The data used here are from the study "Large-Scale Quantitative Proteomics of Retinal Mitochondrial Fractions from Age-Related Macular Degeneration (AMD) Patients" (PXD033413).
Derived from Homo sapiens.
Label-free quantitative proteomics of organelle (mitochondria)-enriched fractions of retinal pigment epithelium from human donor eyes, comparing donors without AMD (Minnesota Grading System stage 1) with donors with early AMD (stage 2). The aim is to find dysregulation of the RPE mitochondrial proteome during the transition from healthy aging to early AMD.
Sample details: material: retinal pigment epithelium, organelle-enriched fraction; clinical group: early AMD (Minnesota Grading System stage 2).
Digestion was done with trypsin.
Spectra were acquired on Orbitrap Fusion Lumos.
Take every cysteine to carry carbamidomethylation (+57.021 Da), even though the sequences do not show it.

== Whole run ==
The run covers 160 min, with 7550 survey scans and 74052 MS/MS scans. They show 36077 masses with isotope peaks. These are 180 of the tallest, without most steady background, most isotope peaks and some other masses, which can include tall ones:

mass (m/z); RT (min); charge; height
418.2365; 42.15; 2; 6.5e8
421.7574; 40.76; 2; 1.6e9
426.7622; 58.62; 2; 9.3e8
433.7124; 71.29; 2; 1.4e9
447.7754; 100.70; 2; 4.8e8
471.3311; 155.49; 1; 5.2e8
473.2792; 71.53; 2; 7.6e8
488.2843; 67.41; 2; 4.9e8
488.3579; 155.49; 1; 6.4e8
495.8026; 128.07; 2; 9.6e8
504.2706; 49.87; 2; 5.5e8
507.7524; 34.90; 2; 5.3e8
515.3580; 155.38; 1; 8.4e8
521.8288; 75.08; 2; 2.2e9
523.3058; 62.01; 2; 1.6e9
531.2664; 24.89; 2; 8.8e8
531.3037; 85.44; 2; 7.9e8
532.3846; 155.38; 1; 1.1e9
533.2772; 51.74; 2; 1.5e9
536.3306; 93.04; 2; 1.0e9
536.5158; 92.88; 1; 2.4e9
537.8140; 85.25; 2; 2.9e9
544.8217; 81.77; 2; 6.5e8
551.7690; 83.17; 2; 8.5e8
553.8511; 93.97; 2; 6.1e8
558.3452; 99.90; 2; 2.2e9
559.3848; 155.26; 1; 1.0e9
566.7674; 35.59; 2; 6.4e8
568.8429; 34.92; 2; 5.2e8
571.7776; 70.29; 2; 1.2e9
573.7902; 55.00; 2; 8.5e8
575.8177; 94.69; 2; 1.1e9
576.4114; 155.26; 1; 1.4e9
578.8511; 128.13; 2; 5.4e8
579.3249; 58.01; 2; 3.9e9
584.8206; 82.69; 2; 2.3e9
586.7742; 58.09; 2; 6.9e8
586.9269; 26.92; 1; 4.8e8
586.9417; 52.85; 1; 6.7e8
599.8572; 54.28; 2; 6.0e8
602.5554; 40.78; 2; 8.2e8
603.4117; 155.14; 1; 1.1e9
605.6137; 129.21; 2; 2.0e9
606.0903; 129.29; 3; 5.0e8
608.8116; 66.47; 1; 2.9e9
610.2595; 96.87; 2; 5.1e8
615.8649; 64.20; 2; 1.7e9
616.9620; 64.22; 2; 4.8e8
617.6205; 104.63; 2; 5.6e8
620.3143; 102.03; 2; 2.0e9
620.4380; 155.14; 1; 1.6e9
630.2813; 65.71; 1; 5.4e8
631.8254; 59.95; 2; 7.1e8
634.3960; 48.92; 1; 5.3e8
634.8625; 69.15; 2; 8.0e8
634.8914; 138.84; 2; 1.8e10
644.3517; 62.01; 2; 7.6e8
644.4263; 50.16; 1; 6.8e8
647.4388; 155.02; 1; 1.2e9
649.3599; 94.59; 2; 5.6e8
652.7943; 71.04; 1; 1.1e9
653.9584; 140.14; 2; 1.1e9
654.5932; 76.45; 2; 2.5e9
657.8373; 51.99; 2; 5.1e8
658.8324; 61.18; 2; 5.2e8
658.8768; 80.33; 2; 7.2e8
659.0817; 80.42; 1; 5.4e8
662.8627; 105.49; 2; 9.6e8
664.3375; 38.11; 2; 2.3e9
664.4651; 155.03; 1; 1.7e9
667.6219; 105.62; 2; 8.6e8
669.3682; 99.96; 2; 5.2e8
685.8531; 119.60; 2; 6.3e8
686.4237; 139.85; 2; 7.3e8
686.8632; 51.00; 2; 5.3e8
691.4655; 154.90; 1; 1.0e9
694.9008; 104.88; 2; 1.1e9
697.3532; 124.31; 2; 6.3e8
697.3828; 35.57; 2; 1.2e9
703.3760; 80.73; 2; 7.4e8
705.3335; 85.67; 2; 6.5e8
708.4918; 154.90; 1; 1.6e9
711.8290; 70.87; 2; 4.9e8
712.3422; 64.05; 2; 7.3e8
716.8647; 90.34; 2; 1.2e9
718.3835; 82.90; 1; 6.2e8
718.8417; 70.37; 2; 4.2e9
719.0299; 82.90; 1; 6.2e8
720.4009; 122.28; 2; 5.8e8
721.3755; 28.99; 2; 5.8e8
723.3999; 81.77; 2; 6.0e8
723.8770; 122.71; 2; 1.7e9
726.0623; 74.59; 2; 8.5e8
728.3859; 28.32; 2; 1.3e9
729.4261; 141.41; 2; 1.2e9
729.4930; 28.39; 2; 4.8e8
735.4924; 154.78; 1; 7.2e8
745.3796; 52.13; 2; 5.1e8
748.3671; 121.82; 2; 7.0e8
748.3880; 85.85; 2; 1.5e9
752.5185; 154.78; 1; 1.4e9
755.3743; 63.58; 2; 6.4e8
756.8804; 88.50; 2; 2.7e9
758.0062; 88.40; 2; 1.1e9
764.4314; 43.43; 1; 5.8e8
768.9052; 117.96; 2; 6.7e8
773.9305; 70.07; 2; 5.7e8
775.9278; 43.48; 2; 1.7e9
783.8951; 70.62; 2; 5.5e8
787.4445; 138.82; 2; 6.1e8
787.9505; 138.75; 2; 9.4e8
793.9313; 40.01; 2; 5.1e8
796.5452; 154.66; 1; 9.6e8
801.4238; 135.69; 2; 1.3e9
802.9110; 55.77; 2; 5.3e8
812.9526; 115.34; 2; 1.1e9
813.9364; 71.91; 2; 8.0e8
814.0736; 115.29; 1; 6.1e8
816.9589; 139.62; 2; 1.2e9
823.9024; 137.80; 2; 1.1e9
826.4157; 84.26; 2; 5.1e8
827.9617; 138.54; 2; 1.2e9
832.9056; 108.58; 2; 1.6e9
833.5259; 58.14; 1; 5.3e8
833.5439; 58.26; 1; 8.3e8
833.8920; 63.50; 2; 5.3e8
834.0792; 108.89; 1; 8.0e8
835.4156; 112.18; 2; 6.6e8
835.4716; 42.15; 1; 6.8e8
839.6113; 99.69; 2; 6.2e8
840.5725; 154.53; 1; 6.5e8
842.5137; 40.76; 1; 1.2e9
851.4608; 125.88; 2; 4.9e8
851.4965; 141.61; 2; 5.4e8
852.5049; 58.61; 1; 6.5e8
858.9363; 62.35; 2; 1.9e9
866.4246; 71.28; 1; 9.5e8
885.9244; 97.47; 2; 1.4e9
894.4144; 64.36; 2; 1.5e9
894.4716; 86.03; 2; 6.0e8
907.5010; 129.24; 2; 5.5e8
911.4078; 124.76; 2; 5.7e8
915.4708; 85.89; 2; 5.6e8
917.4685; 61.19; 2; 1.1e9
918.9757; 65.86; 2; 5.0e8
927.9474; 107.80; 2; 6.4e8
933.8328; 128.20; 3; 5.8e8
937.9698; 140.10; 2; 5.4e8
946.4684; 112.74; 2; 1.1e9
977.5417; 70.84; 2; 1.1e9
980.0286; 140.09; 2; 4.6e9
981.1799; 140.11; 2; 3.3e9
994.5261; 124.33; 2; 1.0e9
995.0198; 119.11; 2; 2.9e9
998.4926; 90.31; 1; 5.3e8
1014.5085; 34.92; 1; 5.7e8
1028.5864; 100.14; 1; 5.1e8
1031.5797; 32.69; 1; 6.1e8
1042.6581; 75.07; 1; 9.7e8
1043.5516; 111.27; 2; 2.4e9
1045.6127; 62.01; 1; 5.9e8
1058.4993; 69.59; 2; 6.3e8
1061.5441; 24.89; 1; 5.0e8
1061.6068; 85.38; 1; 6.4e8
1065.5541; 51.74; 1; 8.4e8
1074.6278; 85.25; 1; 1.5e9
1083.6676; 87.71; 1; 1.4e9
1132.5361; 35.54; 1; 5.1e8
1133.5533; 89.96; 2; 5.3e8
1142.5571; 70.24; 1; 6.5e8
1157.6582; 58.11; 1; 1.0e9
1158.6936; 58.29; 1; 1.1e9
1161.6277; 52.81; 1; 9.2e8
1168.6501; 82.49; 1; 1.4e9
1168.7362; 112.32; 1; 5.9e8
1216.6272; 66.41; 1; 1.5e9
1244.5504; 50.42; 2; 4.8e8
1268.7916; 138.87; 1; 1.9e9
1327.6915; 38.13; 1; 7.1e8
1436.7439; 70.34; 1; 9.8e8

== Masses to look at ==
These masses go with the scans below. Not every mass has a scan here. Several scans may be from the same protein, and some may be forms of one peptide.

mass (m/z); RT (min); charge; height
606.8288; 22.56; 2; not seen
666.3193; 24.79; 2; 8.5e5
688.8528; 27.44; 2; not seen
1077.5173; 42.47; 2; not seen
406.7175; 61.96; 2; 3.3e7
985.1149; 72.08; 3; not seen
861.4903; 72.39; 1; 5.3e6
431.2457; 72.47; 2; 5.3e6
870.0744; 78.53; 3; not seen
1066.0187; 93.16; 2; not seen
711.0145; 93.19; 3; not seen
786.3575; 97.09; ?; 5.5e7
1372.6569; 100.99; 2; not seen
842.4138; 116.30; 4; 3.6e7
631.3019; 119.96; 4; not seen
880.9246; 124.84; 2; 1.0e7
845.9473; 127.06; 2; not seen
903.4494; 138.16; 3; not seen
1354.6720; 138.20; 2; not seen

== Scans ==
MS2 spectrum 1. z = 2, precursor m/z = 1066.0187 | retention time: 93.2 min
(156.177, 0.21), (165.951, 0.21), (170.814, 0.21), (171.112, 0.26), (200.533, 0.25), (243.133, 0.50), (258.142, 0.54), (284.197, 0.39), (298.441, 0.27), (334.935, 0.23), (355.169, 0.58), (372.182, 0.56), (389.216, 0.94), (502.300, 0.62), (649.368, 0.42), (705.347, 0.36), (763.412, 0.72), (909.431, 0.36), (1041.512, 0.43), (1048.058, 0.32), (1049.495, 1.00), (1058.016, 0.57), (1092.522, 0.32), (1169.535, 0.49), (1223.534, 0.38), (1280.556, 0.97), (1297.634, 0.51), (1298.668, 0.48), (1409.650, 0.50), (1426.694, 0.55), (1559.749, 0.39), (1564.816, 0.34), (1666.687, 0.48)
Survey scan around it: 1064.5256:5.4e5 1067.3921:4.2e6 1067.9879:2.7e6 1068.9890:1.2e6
Interpretation: GILEEYEKENYNFLNQK
Assignment confidence: 99%
Assigned peaks: 171.112 -> b2; 243.133 -> internal LE; 258.142 -> y2-NH3; 284.197 -> b3; 389.216 -> y3; 502.300 -> y4; 649.368 -> y5; 705.347 -> b6; 763.412 -> y6; 1426.694 -> y11

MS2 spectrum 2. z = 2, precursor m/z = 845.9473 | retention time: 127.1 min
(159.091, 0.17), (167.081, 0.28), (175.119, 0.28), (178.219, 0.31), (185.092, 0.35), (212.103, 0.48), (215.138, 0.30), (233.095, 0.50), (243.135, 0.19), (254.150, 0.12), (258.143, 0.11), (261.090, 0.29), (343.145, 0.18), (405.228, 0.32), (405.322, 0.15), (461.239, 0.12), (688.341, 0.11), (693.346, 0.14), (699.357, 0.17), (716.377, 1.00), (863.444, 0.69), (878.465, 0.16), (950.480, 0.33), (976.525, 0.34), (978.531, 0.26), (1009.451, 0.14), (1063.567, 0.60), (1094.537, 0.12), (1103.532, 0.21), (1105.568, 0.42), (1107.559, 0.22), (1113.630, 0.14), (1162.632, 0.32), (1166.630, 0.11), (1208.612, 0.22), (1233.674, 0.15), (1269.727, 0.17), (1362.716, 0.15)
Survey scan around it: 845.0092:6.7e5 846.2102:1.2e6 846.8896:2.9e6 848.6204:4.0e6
Interpretation: IEGTQVLSGIQWFGR
Assignment confidence: 99%
Assigned peaks: 159.091 -> W immonium; 175.119 -> y1; 215.138 -> a2; 243.135 -> b2; 258.143 -> internal LSG; 693.346 -> y5; 716.377 -> y13-NH3++; 863.444 -> y7; 950.480 -> y8; 1063.567 -> y9; 1162.632 -> y10

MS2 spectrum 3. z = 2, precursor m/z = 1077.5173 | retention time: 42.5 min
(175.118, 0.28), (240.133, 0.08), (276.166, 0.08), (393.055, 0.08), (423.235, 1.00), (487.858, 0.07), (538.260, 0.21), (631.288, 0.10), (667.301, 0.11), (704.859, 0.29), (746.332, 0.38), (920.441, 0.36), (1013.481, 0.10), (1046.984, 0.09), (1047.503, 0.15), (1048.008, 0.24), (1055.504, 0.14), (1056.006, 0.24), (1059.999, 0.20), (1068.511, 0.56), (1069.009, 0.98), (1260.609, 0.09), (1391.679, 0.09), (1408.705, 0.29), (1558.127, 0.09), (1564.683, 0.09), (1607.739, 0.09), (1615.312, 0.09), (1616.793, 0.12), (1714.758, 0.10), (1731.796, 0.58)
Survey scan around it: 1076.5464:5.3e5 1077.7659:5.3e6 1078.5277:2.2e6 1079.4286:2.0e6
Interpretation: KGESQTDIEITREEDFTR
Assignment confidence: 90%
Assigned peaks: 175.118 -> y1; 276.166 -> y2; 423.235 -> y3; 538.260 -> y4; 667.301 -> y5; 704.859 -> y11++; 746.332 -> b7; 920.441 -> y15++; 1013.481 -> y17++; 1068.511 -> precursor-H2O++; 1069.009 -> precursor-NH3++; 1391.679 -> y11-NH3; 1408.705 -> y11; 1607.739 -> y13-NH3; 1616.793 -> b14; 1714.758 -> b15-NH3; 1731.796 -> b15

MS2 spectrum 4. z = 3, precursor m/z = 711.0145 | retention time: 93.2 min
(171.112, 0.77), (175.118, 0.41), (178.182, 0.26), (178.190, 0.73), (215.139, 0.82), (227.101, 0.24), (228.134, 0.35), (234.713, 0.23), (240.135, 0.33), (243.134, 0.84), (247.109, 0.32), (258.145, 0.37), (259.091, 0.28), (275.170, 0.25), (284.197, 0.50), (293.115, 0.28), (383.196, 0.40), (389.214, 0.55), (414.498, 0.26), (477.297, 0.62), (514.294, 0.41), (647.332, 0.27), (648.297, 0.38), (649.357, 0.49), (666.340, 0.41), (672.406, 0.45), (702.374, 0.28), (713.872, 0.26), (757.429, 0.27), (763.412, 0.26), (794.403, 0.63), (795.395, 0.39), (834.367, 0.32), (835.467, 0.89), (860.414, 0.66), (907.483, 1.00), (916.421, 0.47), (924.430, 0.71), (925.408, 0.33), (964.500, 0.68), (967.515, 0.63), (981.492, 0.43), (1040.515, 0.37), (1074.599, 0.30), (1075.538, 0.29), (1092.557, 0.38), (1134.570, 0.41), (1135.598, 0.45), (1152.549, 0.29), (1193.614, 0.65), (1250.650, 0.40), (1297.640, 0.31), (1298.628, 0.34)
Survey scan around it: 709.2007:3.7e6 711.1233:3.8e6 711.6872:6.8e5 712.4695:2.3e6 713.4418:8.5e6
The same neutral mass as scan 1, in a different charge state and at about the same time. The peaks in common include that scan's b2, b3, y3, y5 and y6.
Interpretation: GILEEYEKENYNFLNQK
Assignment confidence: 99%
Assigned peaks: 171.112 -> b2; 258.145 -> y2-NH3; 275.170 -> y2; 284.197 -> b3; 389.214 -> y3; 649.357 -> y5; 763.412 -> y6; 795.395 -> y12++; 924.430 -> y14++; 1040.515 -> y8; 1152.549 -> y9-NH3; 1297.640 -> y10

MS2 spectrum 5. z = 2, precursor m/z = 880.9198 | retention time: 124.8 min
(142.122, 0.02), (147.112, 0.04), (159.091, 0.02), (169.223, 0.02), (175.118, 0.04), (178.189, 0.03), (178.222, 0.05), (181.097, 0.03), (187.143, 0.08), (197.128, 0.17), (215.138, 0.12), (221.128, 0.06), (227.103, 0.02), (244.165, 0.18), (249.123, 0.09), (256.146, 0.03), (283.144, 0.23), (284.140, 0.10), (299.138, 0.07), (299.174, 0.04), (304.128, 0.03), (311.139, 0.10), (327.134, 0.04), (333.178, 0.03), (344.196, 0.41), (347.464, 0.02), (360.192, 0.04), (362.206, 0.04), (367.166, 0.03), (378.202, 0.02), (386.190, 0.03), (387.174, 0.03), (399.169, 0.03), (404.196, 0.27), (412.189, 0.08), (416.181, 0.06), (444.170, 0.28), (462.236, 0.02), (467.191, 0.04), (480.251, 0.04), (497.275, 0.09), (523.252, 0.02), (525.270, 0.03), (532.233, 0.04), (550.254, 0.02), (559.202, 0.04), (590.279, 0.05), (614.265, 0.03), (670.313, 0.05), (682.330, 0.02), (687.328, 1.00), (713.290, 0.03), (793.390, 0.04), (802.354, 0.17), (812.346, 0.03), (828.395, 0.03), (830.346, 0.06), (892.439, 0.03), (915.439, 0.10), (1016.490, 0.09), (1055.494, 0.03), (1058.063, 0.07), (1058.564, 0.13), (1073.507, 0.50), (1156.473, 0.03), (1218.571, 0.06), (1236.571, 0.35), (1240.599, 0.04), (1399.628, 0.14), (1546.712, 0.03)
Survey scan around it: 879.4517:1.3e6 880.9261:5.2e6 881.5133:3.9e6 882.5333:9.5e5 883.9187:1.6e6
Interpretation: LTFYYGTIDPWCPK
Assignment confidence: 99%
Assigned peaks: 147.112 -> y1; 159.091 -> W immonium; 187.143 -> a2; 197.128 -> b2-H2O; 215.138 -> b2; 221.128 -> internal TF-CO; 244.165 -> y2; 249.123 -> internal TF; 256.146 -> internal PW-CO; 283.144 -> internal FY-CO; 284.140 -> internal PW; 299.138 -> internal YY-CO; 311.139 -> internal FY; 327.134 -> internal YY; 344.196 -> b3-H2O; 362.206 -> b3; 387.174 -> y3-NH3; 399.169 -> internal DPW; 404.196 -> y3; 412.189 -> internal TFY; 444.170 -> internal PWC; 497.275 -> a4; 525.270 -> b4; 590.279 -> y4; 687.328 -> y5; 802.354 -> y6; 828.395 -> b7-H2O; 915.439 -> y7; 1016.490 -> y8; 1055.494 -> y9-H2O; 1073.507 -> y9; 1218.571 -> y10-H2O; 1236.571 -> y10; 1399.628 -> y11; 1546.712 -> y12

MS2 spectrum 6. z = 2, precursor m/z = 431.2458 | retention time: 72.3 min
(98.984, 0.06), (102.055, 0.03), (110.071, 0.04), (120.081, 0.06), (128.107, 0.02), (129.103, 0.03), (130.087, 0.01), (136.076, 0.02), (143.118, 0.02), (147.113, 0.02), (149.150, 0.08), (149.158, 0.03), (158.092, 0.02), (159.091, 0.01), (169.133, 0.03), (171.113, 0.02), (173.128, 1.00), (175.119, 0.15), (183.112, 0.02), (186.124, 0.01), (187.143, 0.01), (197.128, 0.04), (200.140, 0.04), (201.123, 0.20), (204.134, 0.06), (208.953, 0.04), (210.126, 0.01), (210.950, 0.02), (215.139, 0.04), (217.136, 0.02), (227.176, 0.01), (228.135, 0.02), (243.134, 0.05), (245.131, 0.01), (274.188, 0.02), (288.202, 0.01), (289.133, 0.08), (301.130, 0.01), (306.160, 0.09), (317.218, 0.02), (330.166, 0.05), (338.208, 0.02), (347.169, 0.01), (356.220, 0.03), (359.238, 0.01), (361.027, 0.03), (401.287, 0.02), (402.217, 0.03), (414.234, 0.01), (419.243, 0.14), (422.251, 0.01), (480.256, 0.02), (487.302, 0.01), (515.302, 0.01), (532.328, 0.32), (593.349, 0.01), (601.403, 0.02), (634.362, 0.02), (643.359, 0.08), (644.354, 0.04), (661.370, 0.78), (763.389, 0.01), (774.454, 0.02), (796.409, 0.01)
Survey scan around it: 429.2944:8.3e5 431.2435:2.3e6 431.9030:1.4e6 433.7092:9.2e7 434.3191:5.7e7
Interpretation: SLELLMR
Assignment confidence: 99%
Assigned peaks: 102.055 -> E immonium; 158.092 -> y1-NH3; 173.128 -> a2; 175.119 -> y1; 183.112 -> b2-H2O; 201.123 -> b2; 215.139 -> internal LE-CO; 217.136 -> internal LM-CO; 227.176 -> internal LL; 243.134 -> internal LE; 245.131 -> internal LM; 289.133 -> y2-NH3; 306.160 -> y2; 330.166 -> b3; 338.208 -> internal LEL-H2O; 356.220 -> internal LEL; 402.217 -> y3-NH3; 419.243 -> y3; 515.302 -> y4-NH3; 532.328 -> y4; 643.359 -> y5-H2O; 661.370 -> y5; 774.454 -> y6

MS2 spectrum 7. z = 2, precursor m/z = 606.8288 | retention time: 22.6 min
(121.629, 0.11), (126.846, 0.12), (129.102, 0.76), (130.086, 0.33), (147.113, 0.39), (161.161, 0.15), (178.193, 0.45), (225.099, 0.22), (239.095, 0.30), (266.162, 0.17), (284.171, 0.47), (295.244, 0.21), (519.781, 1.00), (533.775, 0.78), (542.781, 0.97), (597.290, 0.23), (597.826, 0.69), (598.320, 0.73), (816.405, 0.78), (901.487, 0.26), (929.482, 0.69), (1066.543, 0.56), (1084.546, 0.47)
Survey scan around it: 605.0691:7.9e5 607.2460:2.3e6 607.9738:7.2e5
Interpretation: KCLREEIHK
Assignment confidence: 99%
Assigned peaks: 129.102 -> y1-H2O; 130.086 -> y1-NH3; 147.113 -> y1; 266.162 -> y2-H2O; 284.171 -> y2; 533.775 -> b8++; 542.781 -> y8++; 597.826 -> precursor-H2O++; 598.320 -> precursor-NH3++; 816.405 -> b6; 901.487 -> a7; 929.482 -> b7; 1066.543 -> b8; 1084.546 -> y8

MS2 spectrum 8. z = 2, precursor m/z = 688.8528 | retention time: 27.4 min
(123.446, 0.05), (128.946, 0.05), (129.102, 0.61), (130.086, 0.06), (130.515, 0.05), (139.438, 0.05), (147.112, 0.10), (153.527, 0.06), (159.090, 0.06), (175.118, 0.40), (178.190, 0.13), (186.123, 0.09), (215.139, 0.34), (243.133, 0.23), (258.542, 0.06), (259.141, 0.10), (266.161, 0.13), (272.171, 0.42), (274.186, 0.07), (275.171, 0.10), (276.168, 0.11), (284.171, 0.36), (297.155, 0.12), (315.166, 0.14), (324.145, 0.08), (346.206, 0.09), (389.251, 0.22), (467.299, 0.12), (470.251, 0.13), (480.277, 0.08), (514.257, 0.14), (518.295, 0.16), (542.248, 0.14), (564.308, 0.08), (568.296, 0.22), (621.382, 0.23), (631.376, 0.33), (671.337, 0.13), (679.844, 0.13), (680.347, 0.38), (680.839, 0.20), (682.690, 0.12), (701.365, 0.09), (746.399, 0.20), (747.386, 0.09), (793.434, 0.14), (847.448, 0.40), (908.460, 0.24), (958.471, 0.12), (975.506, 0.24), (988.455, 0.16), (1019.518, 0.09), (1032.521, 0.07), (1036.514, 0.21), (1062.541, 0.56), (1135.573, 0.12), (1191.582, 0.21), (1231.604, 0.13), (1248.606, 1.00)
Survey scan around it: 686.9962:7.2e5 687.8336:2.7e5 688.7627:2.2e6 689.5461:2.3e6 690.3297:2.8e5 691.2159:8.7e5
Against scan 3, this peptide measures about 777.33 Da lighter. Recurring here: that scan's y1 and y2. Shifted by that mass: that scan's y11 to 631.376 (y5 here).
Interpretation: KGESQTDIEITR
Assignment confidence: 99%
Assigned peaks: 175.118 -> y1; 186.123 -> b2; 215.139 -> internal IT; 243.133 -> internal IE; 259.141 -> y2-NH3; 276.168 -> y2; 297.155 -> b3-H2O; 315.166 -> b3; 389.251 -> y3; 518.295 -> y4; 631.376 -> y5; 679.844 -> precursor-H2O++; 680.347 -> precursor-NH3++; 746.399 -> y6; 847.448 -> y7; 958.471 -> y8-NH3; 975.506 -> y8; 988.455 -> b9; 1062.541 -> y9; 1191.582 -> y10; 1248.606 -> y11

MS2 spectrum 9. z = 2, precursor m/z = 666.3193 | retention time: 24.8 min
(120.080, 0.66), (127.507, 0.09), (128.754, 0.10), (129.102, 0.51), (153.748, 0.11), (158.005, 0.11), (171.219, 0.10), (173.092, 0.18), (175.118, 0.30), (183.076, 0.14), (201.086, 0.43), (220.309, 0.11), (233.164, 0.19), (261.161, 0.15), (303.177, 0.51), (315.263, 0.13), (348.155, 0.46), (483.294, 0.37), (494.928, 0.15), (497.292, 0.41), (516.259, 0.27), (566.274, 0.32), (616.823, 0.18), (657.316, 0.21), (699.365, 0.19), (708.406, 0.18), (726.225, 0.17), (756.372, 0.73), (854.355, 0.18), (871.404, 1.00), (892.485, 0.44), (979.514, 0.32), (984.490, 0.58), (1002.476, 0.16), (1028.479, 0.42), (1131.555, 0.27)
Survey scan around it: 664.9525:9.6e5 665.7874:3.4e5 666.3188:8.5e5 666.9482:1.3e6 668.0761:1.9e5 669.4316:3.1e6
Interpretation: EAFLN(deam)GSDGHKR
Assignment confidence: 99%
Assigned peaks: 120.080 -> F immonium; 173.092 -> a2; 175.118 -> y1; 183.076 -> b2-H2O; 201.086 -> b2; 233.164 -> internal FL-CO; 261.161 -> internal FL; 348.155 -> b3; 497.292 -> y4; 566.274 -> y10++; 657.316 -> precursor-H2O++; 699.365 -> y6; 756.372 -> y7; 871.404 -> y8; 984.490 -> y9; 1131.555 -> y10

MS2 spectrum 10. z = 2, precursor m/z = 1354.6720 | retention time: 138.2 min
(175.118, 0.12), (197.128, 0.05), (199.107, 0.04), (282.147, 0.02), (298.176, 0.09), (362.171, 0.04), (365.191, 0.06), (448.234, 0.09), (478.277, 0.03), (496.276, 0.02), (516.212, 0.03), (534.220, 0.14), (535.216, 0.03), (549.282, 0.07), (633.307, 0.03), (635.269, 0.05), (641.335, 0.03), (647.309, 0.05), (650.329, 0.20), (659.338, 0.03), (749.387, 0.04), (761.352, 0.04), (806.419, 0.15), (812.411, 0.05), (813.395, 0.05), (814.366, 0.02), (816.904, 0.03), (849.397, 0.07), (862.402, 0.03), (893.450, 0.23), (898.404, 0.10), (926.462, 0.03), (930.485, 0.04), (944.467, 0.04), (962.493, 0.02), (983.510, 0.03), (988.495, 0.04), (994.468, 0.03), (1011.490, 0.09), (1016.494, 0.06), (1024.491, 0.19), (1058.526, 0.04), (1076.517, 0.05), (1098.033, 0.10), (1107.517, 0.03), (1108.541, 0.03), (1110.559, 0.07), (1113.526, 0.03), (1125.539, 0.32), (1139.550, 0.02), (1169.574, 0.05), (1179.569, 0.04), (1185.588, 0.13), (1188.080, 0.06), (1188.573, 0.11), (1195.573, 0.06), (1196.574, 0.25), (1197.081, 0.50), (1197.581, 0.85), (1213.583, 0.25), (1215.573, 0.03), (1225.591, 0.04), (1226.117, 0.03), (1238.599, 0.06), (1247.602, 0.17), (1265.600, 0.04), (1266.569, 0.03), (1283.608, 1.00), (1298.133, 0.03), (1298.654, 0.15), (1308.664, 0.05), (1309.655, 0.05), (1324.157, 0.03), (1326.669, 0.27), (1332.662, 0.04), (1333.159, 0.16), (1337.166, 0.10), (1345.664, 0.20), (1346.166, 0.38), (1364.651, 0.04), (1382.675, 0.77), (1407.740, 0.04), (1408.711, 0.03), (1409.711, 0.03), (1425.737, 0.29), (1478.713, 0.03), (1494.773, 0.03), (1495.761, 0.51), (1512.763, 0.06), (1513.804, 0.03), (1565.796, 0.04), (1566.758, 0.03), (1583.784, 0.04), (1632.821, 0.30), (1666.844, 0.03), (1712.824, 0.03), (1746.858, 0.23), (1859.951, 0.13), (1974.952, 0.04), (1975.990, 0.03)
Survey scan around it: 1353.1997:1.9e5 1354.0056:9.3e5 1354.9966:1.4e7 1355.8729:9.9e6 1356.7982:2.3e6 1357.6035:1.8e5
Interpretation: LTTPTYGDLNHLVSATMSGVTTCLR
Assignment confidence: 99%
Assigned peaks: 175.118 -> y1; 197.128 -> b2-H2O; 199.107 -> internal TP; 298.176 -> b3-H2O; 362.171 -> internal PTY; 365.191 -> internal LNH; 448.234 -> y3; 478.277 -> internal LNHL; 496.276 -> b5-H2O; 534.220 -> internal PTYGD; 549.282 -> y4; 633.307 -> y5-NH3; 650.329 -> y5; 659.338 -> b6-H2O; 806.419 -> y7; 816.904 -> y15++; 849.397 -> b8; 893.450 -> y8; 930.485 -> y17++; 944.467 -> b9-H2O; 962.493 -> b9; 1016.494 -> y19++; 1024.491 -> y9; 1058.526 -> b10-H2O; 1076.517 -> b10; 1098.033 -> y20++; 1107.517 -> y10-H2O; 1125.539 -> y10; 1139.550 -> y21-H2O++; 1185.588 -> a11; 1188.080 -> y22-H2O++; 1188.573 -> y22-NH3++; 1195.573 -> b11-H2O; 1196.574 -> y11; 1197.081 -> y22++; 1197.581 -> y22++ isotope; 1213.583 -> b11; 1238.599 -> y23-H2O++; 1247.602 -> y23++; 1265.600 -> y12-H2O; 1266.569 -> y12-NH3; 1283.608 -> y12; 1298.133 -> y24++; 1308.664 -> b12-H2O; 1309.655 -> b12-NH3; 1326.669 -> b12; 1345.664 -> precursor-H2O++; 1346.166 -> precursor-NH3++; 1364.651 -> y13-H2O; 1382.675 -> y13; 1407.740 -> b13-H2O; 1408.711 -> b13-NH3; 1409.711 -> b13-NH3 isotope; 1425.737 -> b13; 1494.773 -> b14-H2O; 1495.761 -> y14; 1512.763 -> b14; 1565.796 -> b15-H2O; 1632.821 -> y15; 1666.844 -> b16-H2O; 1746.858 -> y16; 1859.951 -> y17; 1974.952 -> y18

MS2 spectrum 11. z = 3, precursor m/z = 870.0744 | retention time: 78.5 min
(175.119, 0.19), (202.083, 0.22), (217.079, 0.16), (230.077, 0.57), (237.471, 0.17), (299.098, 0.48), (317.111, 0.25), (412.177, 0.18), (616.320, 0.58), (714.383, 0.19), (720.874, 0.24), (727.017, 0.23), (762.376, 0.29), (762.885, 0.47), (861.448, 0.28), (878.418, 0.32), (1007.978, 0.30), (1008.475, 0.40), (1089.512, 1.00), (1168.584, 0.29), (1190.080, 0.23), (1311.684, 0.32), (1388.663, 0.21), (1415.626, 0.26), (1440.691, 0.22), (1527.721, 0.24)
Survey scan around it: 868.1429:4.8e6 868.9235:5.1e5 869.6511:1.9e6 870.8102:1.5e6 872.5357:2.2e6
Interpretation: NDSIYEELQKHDKEDFPASWR selected as M+1
Assignment confidence: 90%
Assigned peaks: 175.119 -> y1; 202.083 -> a2; 230.077 -> b2; 299.098 -> b3-H2O; 317.111 -> b3; 412.177 -> b4-H2O; 616.320 -> y5; 878.418 -> y7; 1007.978 -> y16++; 1008.475 -> y16++ isotope; 1089.512 -> y17++

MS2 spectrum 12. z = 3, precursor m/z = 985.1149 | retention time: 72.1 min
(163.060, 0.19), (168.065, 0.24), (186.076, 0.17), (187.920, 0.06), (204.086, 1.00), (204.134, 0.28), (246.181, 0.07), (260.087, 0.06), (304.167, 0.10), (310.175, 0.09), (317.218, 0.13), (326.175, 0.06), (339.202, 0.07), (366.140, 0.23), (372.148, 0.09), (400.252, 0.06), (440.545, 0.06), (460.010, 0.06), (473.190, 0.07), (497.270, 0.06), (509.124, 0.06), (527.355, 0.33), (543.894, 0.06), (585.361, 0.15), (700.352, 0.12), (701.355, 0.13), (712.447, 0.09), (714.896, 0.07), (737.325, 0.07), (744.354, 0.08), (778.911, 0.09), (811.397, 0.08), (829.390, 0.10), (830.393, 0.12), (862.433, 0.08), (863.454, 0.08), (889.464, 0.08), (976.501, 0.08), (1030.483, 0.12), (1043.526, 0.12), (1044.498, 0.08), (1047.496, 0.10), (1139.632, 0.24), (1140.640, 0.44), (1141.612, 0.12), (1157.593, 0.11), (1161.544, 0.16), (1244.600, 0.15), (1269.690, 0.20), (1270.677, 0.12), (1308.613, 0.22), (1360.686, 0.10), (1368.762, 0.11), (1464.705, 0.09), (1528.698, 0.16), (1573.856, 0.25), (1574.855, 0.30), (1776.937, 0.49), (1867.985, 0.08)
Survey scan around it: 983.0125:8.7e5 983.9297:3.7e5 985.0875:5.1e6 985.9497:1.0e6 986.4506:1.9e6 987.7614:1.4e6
Interpretation: GVFITN(HexNAc2Hex6)ETGQPLIGK selected as M+1
Assignment confidence: 90%
Assigned peaks: 168.065 -> ox HexNAc-2H2O; 186.076 -> ox HexNAc-H2O; 204.086 -> ox HexNAc; 204.134 -> y2; 304.167 -> b3; 317.218 -> y3; 339.202 -> internal QPL; 366.140 -> ox HexHexNAc; 527.355 -> y5; 712.447 -> y7; 744.354 -> b7-NH3; 862.433 -> b8; 1030.483 -> b10-NH3; 1047.496 -> b10; 1157.593 -> y11; 1270.677 -> y12; 1573.856 -> Y0; 1574.855 -> Y0 isotope; 1776.937 -> Y1

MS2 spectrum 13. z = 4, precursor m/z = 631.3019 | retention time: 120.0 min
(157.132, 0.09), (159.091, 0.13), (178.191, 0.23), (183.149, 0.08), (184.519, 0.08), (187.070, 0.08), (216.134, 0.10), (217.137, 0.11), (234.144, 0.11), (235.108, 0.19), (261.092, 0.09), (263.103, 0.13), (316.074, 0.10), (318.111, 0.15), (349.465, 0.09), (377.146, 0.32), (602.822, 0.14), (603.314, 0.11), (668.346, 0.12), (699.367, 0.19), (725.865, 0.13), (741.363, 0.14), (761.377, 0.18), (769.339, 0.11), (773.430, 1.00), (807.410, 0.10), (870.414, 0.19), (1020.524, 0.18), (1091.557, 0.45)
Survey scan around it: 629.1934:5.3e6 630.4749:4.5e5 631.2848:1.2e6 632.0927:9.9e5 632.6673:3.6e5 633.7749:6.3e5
Interpretation: ITHFNQEMADMIADSLKDDLSK
Assignment confidence: 90%
Assigned peaks: 216.134 -> y2-H2O; 234.144 -> y2; 318.111 -> internal MAD; 602.822 -> y11++; 668.346 -> y12++; 725.865 -> y13++; 741.363 -> b6; 761.377 -> y14++; 870.414 -> b7; 1020.524 -> y9; 1091.557 -> y10

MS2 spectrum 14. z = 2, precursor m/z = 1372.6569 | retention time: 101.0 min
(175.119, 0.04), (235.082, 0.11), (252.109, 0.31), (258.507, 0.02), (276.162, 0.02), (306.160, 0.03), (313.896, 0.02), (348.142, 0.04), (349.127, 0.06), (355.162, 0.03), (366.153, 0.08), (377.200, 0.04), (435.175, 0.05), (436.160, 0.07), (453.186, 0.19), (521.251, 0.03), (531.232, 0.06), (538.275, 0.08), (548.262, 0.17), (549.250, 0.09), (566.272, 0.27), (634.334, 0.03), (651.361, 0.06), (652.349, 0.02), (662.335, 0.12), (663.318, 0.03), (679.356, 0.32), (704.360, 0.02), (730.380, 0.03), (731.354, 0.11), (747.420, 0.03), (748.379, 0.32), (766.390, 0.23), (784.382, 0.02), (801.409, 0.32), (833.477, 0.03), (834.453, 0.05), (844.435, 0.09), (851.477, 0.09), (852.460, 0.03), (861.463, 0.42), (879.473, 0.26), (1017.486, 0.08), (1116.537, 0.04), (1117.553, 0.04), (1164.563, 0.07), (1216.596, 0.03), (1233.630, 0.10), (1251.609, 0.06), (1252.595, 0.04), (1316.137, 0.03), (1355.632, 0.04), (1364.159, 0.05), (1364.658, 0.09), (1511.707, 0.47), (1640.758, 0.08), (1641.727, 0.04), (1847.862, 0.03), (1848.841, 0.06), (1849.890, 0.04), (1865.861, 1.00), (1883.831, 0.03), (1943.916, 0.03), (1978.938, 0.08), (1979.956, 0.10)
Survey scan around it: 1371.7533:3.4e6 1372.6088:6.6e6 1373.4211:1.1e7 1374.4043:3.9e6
Interpretation: NHNSLLSLPQEPYSFSEPAQQAMR
Assignment confidence: 99%
Assigned peaks: 175.119 -> y1; 235.082 -> b2-NH3; 252.109 -> b2; 306.160 -> y2; 348.142 -> b3-H2O; 349.127 -> b3-NH3; 355.162 -> internal PQE; 366.153 -> b3; 377.200 -> y3; 435.175 -> b4-H2O; 436.160 -> b4-NH3; 453.186 -> b4; 538.275 -> a5; 548.262 -> b5-H2O; 549.250 -> b5-NH3; 566.272 -> b5; 651.361 -> a6; 662.335 -> b6-NH3; 679.356 -> b6; 704.360 -> y6; 748.379 -> b7-H2O; 766.390 -> b7; 784.382 -> y7-NH3; 801.409 -> y7; 851.477 -> a8; 861.463 -> b8-H2O; 879.473 -> b8; 1017.486 -> y9; 1164.563 -> y10; 1216.596 -> b11-NH3; 1233.630 -> b11; 1364.159 -> precursor-NH3++; 1364.658 -> precursor-NH3++ isotope; 1511.707 -> y13; 1640.758 -> y14; 1847.862 -> y16-H2O; 1848.841 -> y16-NH3; 1865.861 -> y16; 1943.916 -> b17; 1978.938 -> y17; 1979.956 -> y17 isotope

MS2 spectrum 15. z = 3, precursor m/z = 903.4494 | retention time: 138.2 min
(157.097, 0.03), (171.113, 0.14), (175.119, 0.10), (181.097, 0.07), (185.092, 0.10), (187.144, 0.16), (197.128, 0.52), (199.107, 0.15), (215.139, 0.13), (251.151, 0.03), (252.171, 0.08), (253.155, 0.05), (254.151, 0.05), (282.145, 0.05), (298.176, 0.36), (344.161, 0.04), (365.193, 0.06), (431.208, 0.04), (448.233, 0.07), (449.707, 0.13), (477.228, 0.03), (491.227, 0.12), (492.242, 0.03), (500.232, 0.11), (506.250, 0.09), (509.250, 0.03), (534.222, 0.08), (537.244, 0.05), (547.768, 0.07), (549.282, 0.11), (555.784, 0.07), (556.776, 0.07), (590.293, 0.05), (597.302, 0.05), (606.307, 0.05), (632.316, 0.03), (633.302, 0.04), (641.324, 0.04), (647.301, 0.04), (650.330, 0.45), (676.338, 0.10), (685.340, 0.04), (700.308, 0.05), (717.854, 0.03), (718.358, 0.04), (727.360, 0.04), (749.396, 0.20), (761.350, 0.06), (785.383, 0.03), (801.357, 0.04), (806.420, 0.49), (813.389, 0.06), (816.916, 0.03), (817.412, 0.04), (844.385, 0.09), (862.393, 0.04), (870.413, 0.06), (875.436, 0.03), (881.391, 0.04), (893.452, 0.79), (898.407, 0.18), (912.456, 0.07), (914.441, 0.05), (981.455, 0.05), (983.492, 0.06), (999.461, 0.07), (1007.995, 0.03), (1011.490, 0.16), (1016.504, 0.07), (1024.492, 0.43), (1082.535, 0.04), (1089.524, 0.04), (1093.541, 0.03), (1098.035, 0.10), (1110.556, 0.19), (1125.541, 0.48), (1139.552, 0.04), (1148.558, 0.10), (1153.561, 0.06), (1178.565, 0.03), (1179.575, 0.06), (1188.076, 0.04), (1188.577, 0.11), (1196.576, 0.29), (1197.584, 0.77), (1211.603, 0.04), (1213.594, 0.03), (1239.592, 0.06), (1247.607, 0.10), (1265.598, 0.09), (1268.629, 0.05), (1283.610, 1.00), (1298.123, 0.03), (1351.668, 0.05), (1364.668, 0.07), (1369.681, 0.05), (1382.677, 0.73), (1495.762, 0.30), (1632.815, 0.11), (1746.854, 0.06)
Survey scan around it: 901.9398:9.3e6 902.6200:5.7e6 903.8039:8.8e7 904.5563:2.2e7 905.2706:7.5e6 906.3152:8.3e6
Same neutral mass as scan 10, at another charge and at about the same time. Recurring here: that scan's y14, y15, y15++, y16, y19++, y20++, y23++ and y24++.
Interpretation: LTTPTYGDLNHLVSATMSGVTTCLR
Assignment confidence: 99%
Assigned peaks: 157.097 -> internal GV; 171.113 -> internal TP-CO; 175.119 -> y1; 181.097 -> internal TP-H2O; 187.144 -> a2; 197.128 -> b2-H2O; 199.107 -> internal TP; 215.139 -> b2; 251.151 -> internal HL; 298.176 -> b3-H2O; 365.193 -> internal LNH; 431.208 -> y3-NH3; 448.233 -> y3; 534.222 -> internal PTYGD; 549.282 -> y4; 632.316 -> y5-H2O; 633.302 -> y5-NH3; 647.301 -> internal PTYGDL; 650.330 -> y5; 749.396 -> y6; 806.420 -> y7; 816.916 -> y15++; 817.412 -> y15++ isotope; 875.436 -> y8-H2O; 893.452 -> y8; 1007.995 -> y19-NH3++; 1016.504 -> y19++; 1024.492 -> y9; 1089.524 -> y20-NH3++; 1098.035 -> y20++; 1125.541 -> y10; 1139.552 -> y21-H2O++; 1148.558 -> y21++; 1178.565 -> y11-H2O; 1188.076 -> y22-H2O++; 1188.577 -> y22-NH3++; 1196.576 -> y11; 1213.594 -> b11; 1247.607 -> y23++; 1265.598 -> y12-H2O; 1283.610 -> y12; 1298.123 -> y24++; 1364.668 -> y13-H2O; 1382.677 -> y13; 1495.762 -> y14; 1632.815 -> y15; 1746.854 -> y16

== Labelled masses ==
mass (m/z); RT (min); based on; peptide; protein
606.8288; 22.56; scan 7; KCLREEIHK; TMED10
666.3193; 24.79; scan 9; EAFLN(deam)GSDGHKR; CADM4
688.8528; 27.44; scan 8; KGESQTDIEITR; CCT3
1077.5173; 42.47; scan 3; KGESQTDIEITREEDFTR; CCT3
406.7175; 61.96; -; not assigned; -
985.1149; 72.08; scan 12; GVFITN(HexNAc2Hex6)ETGQPLIGK selected as M+1; GAA
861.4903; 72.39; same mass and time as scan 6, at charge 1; SLELLMR; MYO7A
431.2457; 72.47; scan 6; SLELLMR; MYO7A
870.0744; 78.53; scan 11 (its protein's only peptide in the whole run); NDSIYEELQKHDKEDFPASWR selected as M+1; FHIT (rests on one peptide)
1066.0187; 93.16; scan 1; GILEEYEKENYNFLNQK; RGS9
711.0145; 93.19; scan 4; GILEEYEKENYNFLNQK; RGS9
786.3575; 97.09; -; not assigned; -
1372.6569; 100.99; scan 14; NHNSLLSLPQEPYSFSEPAQQAMR; GAA
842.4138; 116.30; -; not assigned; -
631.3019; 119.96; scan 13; ITHFNQEMADMIADSLKDDLSK; LDAH
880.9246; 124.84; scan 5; LTFYYGTIDPWCPK; LDAH
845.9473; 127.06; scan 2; IEGTQVLSGIQWFGR; ITGAL
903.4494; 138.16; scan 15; LTTPTYGDLNHLVSATMSGVTTCLR; TUBB4B (or a close relative)
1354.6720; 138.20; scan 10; LTTPTYGDLNHLVSATMSGVTTCLR; TUBB4B (or a close relative)

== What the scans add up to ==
- Scans 3 and 8: 2 peptides of T-complex protein 1 subunit gamma (CCT3, P49368). These scans cover residues 249-266 of its 545 residues.
- Scans 5 and 13: 2 peptides of Lipid droplet-associated hydrolase (LDAH, Q9H6V9). These scans cover residues 263-276 and 303-324 of its 325 residues.
- Scans 12 and 14: 2 peptides of Lysosomal alpha-glucosidase (GAA, P10253). These scans cover residues 465-479 and 673-696 of its 952 residues.